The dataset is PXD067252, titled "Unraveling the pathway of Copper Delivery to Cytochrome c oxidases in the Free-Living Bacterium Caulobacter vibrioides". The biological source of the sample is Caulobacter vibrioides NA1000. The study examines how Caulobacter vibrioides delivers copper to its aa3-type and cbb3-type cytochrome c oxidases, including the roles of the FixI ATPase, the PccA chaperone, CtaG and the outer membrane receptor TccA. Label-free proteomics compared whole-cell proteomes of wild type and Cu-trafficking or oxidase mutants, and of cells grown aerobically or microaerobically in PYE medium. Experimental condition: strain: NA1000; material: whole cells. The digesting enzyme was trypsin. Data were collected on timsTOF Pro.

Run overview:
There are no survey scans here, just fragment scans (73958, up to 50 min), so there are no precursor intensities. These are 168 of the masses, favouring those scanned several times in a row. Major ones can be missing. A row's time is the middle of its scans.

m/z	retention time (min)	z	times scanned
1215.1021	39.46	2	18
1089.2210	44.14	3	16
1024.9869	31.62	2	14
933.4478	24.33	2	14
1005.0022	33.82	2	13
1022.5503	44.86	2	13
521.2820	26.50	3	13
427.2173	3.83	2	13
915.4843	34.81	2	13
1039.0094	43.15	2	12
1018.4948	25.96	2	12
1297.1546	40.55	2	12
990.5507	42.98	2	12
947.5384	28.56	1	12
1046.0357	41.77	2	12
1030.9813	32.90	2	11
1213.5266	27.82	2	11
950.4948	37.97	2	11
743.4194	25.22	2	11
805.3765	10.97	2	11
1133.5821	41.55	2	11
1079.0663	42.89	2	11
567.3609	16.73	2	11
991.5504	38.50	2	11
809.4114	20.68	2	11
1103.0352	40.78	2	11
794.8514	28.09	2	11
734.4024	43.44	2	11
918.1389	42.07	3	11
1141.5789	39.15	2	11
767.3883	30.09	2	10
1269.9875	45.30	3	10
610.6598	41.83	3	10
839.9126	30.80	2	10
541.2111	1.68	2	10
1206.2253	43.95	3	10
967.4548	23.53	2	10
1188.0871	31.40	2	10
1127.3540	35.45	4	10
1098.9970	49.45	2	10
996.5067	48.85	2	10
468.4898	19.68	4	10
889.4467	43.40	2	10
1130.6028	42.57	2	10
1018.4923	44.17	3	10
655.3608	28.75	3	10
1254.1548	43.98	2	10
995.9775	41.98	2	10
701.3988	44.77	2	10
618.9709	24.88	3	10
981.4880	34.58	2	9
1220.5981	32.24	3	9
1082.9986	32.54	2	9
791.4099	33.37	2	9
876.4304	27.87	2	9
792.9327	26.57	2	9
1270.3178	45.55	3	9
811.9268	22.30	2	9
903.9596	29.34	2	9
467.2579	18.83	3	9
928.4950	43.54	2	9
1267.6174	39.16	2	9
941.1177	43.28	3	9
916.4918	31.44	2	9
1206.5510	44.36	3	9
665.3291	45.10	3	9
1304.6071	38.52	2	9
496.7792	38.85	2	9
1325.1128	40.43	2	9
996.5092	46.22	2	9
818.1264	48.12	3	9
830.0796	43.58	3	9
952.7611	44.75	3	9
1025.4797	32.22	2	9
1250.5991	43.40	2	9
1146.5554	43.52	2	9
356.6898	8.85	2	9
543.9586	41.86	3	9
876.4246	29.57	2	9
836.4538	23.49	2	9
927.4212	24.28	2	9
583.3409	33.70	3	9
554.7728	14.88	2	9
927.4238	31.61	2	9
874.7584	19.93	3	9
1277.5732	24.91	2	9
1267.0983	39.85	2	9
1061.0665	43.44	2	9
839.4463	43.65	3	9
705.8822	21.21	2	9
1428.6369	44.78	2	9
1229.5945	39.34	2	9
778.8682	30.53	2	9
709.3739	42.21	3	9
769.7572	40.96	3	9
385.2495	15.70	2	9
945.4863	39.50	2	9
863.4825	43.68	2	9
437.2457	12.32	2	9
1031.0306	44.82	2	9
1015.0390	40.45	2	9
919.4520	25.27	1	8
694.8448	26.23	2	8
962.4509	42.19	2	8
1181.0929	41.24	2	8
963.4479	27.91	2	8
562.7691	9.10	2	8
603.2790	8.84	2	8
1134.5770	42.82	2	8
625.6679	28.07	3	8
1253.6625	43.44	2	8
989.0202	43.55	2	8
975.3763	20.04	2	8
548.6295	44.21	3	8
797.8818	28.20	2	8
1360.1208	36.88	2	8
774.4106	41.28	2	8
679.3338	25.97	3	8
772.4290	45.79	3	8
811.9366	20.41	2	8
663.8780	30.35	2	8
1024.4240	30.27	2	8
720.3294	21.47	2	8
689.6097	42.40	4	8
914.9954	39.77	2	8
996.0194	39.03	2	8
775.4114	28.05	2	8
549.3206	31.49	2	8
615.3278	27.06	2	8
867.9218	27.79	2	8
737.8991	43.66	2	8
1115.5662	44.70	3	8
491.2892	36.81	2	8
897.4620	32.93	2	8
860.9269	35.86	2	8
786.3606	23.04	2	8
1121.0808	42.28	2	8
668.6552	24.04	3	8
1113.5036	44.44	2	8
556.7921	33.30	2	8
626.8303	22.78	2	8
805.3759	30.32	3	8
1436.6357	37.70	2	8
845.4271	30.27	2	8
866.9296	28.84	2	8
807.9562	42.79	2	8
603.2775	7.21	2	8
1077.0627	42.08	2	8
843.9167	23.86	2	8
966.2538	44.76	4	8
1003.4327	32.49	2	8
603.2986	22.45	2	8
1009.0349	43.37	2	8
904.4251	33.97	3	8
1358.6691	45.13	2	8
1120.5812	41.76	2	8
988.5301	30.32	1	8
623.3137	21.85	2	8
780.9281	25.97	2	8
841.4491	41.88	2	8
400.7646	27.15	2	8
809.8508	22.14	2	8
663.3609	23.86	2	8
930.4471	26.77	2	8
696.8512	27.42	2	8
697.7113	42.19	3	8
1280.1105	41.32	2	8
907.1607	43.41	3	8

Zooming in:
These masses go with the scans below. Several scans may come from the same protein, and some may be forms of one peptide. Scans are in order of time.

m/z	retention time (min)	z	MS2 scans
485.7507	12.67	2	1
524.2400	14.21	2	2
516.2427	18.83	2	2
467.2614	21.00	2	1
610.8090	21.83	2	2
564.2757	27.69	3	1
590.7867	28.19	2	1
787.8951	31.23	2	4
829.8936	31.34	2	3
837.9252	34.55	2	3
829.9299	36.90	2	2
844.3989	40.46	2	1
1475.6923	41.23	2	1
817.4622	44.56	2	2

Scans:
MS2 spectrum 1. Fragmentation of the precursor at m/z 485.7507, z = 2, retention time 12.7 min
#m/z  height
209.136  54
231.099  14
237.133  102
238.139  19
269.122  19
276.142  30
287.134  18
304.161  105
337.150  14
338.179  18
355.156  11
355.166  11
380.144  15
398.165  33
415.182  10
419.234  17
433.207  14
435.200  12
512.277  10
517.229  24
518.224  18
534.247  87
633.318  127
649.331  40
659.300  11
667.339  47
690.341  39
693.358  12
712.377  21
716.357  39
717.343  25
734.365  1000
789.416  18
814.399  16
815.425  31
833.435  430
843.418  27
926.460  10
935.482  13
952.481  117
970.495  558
Matches: {"HVTVTEER": "99%"}
Protein: 3-hydroxybutyryl-CoA dehydratase (CCNA_03613, A0A0H3CC15)
Assignments: 734.365 (y6), 970.495 (p), 833.435 (y7), 633.318 (y5), 304.161 (y2), 237.133 (b2), 534.247 (y4), 209.136 (a2), 667.339 (b6), 649.331 (b6-18), 716.357 (y6-18), 815.425 (y7-18), 717.343 (y6-17), 517.229 (y4-17), 238.139 (b2 isotope), 287.134 (y2-17), 338.179 (b3), 419.234 (b4-18), 231.099 (int(TE)), 433.207 (y3)

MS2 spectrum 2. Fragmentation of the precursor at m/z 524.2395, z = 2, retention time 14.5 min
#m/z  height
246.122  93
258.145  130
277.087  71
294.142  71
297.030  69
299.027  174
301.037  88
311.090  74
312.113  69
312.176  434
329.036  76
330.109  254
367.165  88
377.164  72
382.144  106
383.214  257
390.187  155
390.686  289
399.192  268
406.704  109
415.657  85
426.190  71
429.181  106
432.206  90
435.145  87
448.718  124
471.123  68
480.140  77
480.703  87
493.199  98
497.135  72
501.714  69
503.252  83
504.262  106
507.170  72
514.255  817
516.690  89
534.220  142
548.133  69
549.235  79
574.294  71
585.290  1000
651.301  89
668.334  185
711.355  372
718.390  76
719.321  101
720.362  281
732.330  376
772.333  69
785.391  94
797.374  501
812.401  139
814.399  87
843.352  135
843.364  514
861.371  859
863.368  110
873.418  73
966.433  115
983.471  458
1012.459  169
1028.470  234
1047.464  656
Matches: {"SVEM(ox)AMAHR": "99%"}
Protein: Aspartokinase (CCNA_00886, A0A0H3C6R1)
Assignments: 585.290 (y5), 861.371 (y7), 514.255 (y4), 1047.464 (p), 843.364 (y7-18), 797.374 (y7-64), 312.176 (y2), 732.330 (y6), 383.214 (y3), 534.220 (b5)
Further peaks fit a co-eluting peptide: SFTHAADAAR (2+, m/z 523.76): 503.252 (y5), 574.294 (y6), 711.355 (y7), 812.401 (y8)

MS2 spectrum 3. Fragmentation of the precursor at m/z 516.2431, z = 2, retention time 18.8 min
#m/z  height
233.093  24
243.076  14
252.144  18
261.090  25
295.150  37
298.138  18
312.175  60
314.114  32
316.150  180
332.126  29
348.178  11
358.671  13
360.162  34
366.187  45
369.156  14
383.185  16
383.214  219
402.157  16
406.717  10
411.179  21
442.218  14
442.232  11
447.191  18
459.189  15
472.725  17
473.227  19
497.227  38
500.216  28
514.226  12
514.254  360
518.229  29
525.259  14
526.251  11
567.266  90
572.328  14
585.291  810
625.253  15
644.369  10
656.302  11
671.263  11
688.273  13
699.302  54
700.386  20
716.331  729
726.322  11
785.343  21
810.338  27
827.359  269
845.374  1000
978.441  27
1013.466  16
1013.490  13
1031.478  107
Against scan 2, the neutral mass is about 15.99 Da lighter. Recurring here: that scan's y2, y3, y4 and y5. Shifted by that mass: that scan's b5 to 518.229, y6 to 716.331, y7 to 845.374.
Matches: {"SVEMAMAHR": "99%"}
Protein: Aspartokinase (CCNA_00886, A0A0H3C6R1)
Assignments: 845.374 (y7), 585.291 (y5), 716.331 (y6), 514.254 (y4), 827.359 (y7-18), 383.214 (y3), 316.150 (b3), 1031.478 (p), 312.175 (y2), 699.302 (y6-17), 366.187 (y3-17), 497.227 (y4-17), 295.150 (y2-17), 314.114 (int(EMA-18)), 518.229 (b5), 332.126 (int(EMA)), 500.216 (b5-18), 261.090 (int(EM)), 233.093 (int(EM-28)), 411.179 (int(AMAH)), 473.227 (y8(2+) isotope), 447.191 (b4), 298.138 (b3-18), 472.725 (y8(2+)), 358.671 (y6(2+))

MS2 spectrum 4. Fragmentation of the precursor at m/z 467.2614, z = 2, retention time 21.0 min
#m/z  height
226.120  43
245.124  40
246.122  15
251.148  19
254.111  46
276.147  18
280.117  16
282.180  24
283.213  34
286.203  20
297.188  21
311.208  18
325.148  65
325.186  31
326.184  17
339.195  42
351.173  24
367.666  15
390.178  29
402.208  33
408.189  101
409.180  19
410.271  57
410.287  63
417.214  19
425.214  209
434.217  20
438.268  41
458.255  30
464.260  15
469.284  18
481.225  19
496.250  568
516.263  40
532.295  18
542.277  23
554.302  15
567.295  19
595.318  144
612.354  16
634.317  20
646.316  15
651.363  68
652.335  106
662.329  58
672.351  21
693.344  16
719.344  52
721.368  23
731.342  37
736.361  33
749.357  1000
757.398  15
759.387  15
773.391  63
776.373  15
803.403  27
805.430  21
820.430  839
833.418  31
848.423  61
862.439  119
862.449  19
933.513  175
Matches: {"IVS(-h2o)GVAYSR": "85%", "another sequence or form": "15%"}
Protein: Aspartokinase (CCNA_00886, A0A0H3C6R1)
Assignments: 820.430 (y8), 496.250 (y4), 425.214 (y3), 933.513 (p), 595.318 (y5), 652.335 (y6), 408.189 (y3-17), 226.120 (int(VS(-h2o)G)), 438.268 (b5), 245.124 (y2-17), 402.208 (y8-17(2+)), 325.186 (int(VS(-h2o)GV)), 458.255 (p-18(2+)), 803.403 (y8-17), 282.180 (b3), 721.368 (y7)

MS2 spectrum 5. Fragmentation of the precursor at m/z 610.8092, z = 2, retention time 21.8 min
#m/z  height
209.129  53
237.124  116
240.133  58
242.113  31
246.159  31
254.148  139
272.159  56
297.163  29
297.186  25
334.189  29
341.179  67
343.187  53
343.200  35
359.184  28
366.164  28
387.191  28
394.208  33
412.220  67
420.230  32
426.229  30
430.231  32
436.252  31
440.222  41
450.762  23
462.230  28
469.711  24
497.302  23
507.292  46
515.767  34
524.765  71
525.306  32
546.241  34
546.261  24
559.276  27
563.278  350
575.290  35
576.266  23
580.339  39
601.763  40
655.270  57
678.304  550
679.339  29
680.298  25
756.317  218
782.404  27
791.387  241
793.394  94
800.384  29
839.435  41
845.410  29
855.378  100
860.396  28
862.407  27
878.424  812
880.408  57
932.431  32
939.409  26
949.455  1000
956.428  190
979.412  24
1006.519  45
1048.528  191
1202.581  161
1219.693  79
Matches: {"ATVASIDTESAR": "99%"}
Protein: 3-hydroxybutyryl-CoA dehydratase (CCNA_03613, A0A0H3CC15)
Assignments: 949.455 (y9), 878.424 (y8), 678.304 (y6), 563.278 (y5), 791.387 (y7), 1048.528 (y10), 254.148 (b3-18), 524.765 (y10(2+)), 412.220 (b5-18), 272.159 (b3), 575.290 (y11(2+)), 343.200 (b4), 515.767 (y10-18(2+)), 932.431 (y9-17), 430.231 (b5), 525.306 (b6-18), 246.159 (y2), 387.191 (y7-18(2+)), 462.230 (y4)
Further peaks fit a co-eluting peptide: TYTVTDDSYR (2+, m/z 610.77): 366.164 (b3), 655.270 (y5), 756.317 (y6), 855.378 (y7), 956.428 (y8)

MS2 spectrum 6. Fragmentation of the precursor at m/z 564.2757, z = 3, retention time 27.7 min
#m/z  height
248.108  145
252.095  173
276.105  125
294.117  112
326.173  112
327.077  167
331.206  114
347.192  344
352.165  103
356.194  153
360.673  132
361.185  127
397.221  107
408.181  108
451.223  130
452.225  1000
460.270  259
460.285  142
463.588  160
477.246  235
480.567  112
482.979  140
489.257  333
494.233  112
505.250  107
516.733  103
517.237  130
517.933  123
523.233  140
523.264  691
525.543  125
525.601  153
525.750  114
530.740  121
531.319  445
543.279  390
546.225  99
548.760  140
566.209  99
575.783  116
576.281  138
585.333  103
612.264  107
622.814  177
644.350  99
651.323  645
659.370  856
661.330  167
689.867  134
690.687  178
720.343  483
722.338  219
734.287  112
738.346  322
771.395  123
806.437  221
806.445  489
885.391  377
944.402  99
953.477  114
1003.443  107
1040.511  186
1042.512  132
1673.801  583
Matches: {"SHAGVAQSM(ox)FQALAEK": "99%"}
Protein: Aspartokinase (CCNA_00886, A0A0H3C6R1)
Assignments: 452.225 (b5), 659.370 (y6), 523.264 (b6), 651.323 (b7), 720.343 (b8-18), 531.319 (y5), 885.391 (b9), 347.192 (y3), 738.346 (b8), 460.270 (y4), 477.246 (y8(2+)), 806.437 (y7), 1040.511 (y9), 661.330 (y12-17(2+)), 356.194 (int(GVAQ)), 576.281 (y10-17(2+)), 360.673 (b8-18(2+)), 517.237 (b10(2+) isotope), 575.783 (y10-18(2+)), 953.477 (y8), 505.250 (b6-18), 516.733 (b10(2+))

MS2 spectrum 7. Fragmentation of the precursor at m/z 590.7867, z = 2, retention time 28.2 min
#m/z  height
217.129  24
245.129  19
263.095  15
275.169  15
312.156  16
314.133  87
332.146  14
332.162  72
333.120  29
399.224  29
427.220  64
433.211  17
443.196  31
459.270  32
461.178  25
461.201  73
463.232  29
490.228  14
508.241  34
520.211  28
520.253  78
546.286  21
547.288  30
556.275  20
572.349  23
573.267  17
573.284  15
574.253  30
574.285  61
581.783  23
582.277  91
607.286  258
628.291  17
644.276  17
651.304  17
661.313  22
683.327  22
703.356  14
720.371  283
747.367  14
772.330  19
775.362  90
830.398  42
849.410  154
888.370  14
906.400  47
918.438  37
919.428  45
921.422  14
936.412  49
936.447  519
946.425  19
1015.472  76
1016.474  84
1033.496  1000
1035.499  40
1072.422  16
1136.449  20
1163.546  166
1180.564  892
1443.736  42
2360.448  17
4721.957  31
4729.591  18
Matches: {"FPSELSGGMQK": "99%"}
Protein: Organic solvent resistance transport system ATP-binding protein (CCNA_03810, A0A0H3CG33)
Assignments: 1033.496 (y10), 1180.564 (p), 936.447 (y9), 720.371 (y7), 607.286 (y6), 849.410 (y8), 582.277 (p-17(2+)), 775.362 (b8), 314.133 (int(PSE)), 1016.474 (y10-17), 520.253 (y5), 1015.472 (y10-18), 461.201 (b4), 332.162 (b3), 427.220 (int(PSEL)), 574.285 (b5), 906.400 (b9), 919.428 (y9-17), 918.438 (y9-18), 508.241 (y10-18(2+)), 443.196 (b4-18), 463.232 (y4), 333.120 (int(SGGM)), 581.783 (p-18(2+)), 661.313 (b6), 556.275 (b5-18), 245.129 (b2), 275.169 (y2), 747.367 (a8)

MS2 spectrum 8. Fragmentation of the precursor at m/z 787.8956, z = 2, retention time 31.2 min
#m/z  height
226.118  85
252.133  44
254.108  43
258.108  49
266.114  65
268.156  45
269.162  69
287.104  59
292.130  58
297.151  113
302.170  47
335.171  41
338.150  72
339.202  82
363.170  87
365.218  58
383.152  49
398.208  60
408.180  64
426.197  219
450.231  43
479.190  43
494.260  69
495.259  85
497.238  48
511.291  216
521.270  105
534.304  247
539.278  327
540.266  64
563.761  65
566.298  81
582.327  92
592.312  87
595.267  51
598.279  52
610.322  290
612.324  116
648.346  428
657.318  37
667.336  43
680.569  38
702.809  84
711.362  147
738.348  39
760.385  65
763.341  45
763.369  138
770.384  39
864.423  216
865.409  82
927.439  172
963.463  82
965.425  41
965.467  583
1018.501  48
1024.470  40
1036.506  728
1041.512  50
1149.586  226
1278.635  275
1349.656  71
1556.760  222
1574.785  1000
Matches: {"GPAAELATTDNPYVR": "99%"}
Protein: Organic solvent resistance transport system ATP-binding protein (CCNA_03810, A0A0H3CG33)
Assignments: 1574.785 (p), 1036.506 (y9), 965.467 (y8), 648.346 (y5), 539.278 (b6), 610.322 (b7), 1278.635 (y11), 534.304 (y4), 1149.586 (y10), 426.197 (b5), 864.423 (y7), 927.439 (b10), 711.362 (b8), 763.369 (y6), 297.151 (b4), 521.270 (b6-18), 582.327 (a7), 592.312 (b7-18), 226.118 (b3), 566.298 (y10-18(2+)), 1349.656 (y12), 269.162 (a4), 408.180 (b5-18), 1018.501 (y9-18), 1024.470 (b11-17)

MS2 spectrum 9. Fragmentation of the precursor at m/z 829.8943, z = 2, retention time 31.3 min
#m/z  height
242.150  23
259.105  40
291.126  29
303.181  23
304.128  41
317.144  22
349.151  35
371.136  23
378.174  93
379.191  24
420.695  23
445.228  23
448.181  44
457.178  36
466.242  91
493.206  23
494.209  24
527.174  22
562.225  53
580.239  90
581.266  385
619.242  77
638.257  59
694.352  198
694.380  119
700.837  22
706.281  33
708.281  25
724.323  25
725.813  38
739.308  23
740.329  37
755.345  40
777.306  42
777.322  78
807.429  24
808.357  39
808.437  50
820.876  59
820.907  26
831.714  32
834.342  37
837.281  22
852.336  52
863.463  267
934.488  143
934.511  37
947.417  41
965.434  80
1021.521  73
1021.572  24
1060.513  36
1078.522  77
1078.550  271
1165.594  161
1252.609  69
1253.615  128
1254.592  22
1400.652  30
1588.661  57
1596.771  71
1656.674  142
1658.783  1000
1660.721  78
Matches: unidentified

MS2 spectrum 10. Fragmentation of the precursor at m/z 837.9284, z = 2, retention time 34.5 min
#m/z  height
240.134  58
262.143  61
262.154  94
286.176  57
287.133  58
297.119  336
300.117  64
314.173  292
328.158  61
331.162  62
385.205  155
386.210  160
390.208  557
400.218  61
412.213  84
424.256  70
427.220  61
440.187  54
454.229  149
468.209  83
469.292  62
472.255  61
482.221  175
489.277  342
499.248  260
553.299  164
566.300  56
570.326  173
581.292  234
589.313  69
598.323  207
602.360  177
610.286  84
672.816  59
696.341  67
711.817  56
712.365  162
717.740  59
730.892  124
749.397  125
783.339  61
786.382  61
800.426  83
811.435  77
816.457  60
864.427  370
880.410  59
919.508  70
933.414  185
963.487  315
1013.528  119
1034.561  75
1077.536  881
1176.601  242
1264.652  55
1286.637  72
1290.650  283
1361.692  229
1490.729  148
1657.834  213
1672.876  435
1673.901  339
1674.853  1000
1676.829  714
Matches: {"LAEANVNVDM(ox)IVQSR": "99%"}
Protein: Aspartokinase (CCNA_00886, A0A0H3C6R1)
Assignments: 1674.853 (p), 1077.536 (y9), 390.208 (y3), 864.427 (y7), 489.277 (y4), 963.487 (y8), 314.173 (b3), 1290.650 (y11), 499.248 (b5), 1176.601 (y10), 581.292 (b6-17), 1361.692 (y12), 598.323 (b6), 602.360 (y5), 482.221 (b5-17), 570.326 (a6), 712.365 (b7), 385.205 (b4), 1490.729 (y13), 749.397 (y6), 262.154 (y2), 800.426 (y7-64), 811.435 (b8), 472.255 (y4-17), 286.176 (a3)

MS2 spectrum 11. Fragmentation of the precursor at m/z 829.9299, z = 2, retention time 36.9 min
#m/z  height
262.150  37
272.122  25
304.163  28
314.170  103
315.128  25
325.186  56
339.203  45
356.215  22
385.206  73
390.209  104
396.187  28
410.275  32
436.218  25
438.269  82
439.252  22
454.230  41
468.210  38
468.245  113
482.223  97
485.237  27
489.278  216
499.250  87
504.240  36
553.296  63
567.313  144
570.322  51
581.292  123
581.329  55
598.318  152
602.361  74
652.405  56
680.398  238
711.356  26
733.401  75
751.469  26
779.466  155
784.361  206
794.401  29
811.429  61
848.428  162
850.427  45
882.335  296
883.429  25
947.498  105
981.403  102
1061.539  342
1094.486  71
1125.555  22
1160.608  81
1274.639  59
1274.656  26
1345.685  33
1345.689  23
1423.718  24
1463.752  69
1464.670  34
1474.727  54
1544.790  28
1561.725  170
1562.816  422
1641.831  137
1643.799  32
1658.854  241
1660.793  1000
Relative to scan 10, the neutral mass is about 16.00 Da lighter. Recurring here: scan 10's b4, b5, b6, b8, y2, y3, y4 and y5. Shifted by that mass: scan 10's y6 to 733.401, y7 to 848.428, y8 to 947.498, y9 to 1061.539, y10 to 1160.608.
Matches: {"LAEANVNVDMIVQSR": "99%"}
Protein: Aspartokinase (CCNA_00886, A0A0H3C6R1)
Assignments: 1061.539 (y9), 1658.854 (p), 489.278 (y4), 848.428 (y7), 598.318 (b6), 581.292 (b6-17), 947.498 (y8), 390.209 (y3), 314.170 (b3), 482.223 (b5-17), 499.250 (b5), 1160.608 (y10), 733.401 (y6), 602.361 (y5), 385.206 (b4), 811.429 (b8), 1474.727 (y13), 570.322 (a6), 262.150 (y2), 794.401 (b8-17), 1274.656 (y11), 272.122 (int(AEA)), 315.128 (int(EAN)), 1345.689 (y12)

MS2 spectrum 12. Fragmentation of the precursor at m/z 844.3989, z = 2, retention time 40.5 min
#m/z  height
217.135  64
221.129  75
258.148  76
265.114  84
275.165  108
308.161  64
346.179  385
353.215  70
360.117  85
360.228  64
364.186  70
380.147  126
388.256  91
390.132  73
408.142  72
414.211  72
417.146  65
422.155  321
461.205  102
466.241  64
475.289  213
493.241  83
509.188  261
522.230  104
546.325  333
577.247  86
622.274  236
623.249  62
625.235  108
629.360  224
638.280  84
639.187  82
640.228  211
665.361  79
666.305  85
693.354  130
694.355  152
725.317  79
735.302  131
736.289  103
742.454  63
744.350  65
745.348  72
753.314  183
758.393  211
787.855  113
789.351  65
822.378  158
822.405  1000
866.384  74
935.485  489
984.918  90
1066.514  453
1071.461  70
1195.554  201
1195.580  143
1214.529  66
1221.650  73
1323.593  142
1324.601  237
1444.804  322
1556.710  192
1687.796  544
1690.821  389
Matches: {"ISYEEMLEM(ox)ASLGAK": "99%"}
Protein: Aspartokinase (CCNA_00886, A0A0H3C6R1)
Assignments: 822.405 (y8), 1687.796 (p), 935.485 (y9), 1066.514 (y10), 346.179 (b3-18), 546.325 (y6), 422.155 (int(YEE)), 509.188 (int(SYEE)), 1324.601 (y12), 622.274 (b5), 629.360 (y7-64), 475.289 (y5), 1556.710 (y14-18), 753.314 (b6), 1195.580 (y11), 735.302 (b6-18), 693.354 (y7), 380.147 (int(SYE)), 787.855 (y14(2+)), 461.205 (int(LEM(ox)A)), 388.256 (y4), 725.317 (a6), 258.148 (y3-17), 866.384 (b7), 390.132 (int(EEM)), 364.186 (b3), 744.350 (y13(2+))

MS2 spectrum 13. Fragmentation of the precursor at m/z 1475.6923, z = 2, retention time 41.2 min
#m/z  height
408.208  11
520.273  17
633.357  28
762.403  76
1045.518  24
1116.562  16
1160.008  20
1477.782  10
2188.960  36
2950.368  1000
Matches: {"VLSSFVEPGEAPGQGTIVC(cam)DEEEIMEK": "60%", "another sequence or form": "40%"}
Protein: Aspartokinase (CCNA_00886, A0A0H3C6R1), if the peptide is right
Assignments: 2950.368 (p), 762.403 (b7), 2188.960 (y20), 633.357 (b6), 1045.518 (b10), 520.273 (y4), 1116.562 (b11)

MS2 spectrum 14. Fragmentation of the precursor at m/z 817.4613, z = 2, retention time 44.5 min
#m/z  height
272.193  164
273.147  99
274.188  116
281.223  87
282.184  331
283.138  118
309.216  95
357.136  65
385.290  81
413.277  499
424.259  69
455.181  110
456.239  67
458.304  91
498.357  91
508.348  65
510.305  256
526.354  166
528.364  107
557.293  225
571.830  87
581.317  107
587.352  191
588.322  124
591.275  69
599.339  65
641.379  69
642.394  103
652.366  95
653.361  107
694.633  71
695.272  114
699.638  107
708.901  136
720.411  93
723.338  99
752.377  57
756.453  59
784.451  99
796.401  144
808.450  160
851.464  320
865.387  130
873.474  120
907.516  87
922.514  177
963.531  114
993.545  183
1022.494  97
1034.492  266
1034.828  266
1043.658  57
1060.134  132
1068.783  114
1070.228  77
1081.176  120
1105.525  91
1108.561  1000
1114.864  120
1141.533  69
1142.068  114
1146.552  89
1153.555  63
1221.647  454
Matches: {"ISVLIDAAYTELAVR": "99%"}
Protein: Aspartokinase (CCNA_00886, A0A0H3C6R1)
Assignments: 1108.561 (y10), 413.277 (b4), 1221.647 (y11), 282.184 (b3-18), 851.464 (y7), 587.352 (y5), 993.545 (y9), 922.514 (y8), 526.354 (b5), 272.193 (a3), 808.450 (p-18(2+)), 708.901 (y13-17(2+)), 274.188 (y2), 458.304 (y4), 641.379 (b6), 508.348 (b5-18)

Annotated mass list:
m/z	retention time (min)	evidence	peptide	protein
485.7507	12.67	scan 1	HVTVTEER	3-hydroxybutyryl-CoA dehydratase (A0A0H3CC15)
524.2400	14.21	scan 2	SVEM(ox)AMAHR	Aspartokinase (A0A0H3C6R1)
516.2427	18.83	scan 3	SVEMAMAHR	Aspartokinase (A0A0H3C6R1)
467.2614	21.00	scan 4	IVS(-h2o)GVAYSR	Aspartokinase (A0A0H3C6R1)
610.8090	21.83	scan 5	ATVASIDTESAR	3-hydroxybutyryl-CoA dehydratase (A0A0H3CC15)
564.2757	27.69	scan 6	SHAGVAQSM(ox)FQALAEK	Aspartokinase (A0A0H3C6R1)
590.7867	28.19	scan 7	FPSELSGGMQK	Organic solvent resistance transport system ATP-binding protein (A0A0H3CG33)
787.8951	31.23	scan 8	GPAAELATTDNPYVR	Organic solvent resistance transport system ATP-binding protein (A0A0H3CG33)
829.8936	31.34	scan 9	unknown	-
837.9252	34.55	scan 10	LAEANVNVDM(ox)IVQSR	Aspartokinase (A0A0H3C6R1)
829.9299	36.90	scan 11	LAEANVNVDMIVQSR	Aspartokinase (A0A0H3C6R1)
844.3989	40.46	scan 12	ISYEEMLEM(ox)ASLGAK	Aspartokinase (A0A0H3C6R1)
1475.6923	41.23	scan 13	VLSSFVEPGEAPGQGTIVC(cam)DEEEIMEK (uncertain)	Aspartokinase (A0A0H3C6R1), if the peptide is right
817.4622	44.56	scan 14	ISVLIDAAYTELAVR	Aspartokinase (A0A0H3C6R1)

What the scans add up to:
- Scans 1 and 5: 2 peptides of 3-hydroxybutyryl-CoA dehydratase (CCNA_03613, A0A0H3CC15). These scans cover residues 24-31 and 107-118 of its 150 residues.
- Scans 2, 3, 4, 6, 10, 11, 12 and 14: 6 peptides of Aspartokinase (CCNA_00886, A0A0H3C6R1). These scans cover residues 199-213, 219-227, 260-268, 292-306, 361-376 and 390-404 of its 415 residues. Scan 13 may belong here too.
- Scans 7 and 8: 2 peptides of Organic solvent resistance transport system ATP-binding protein (CCNA_03810, A0A0H3CG33). These scans cover residues 141-151 and 227-241 of its 256 residues.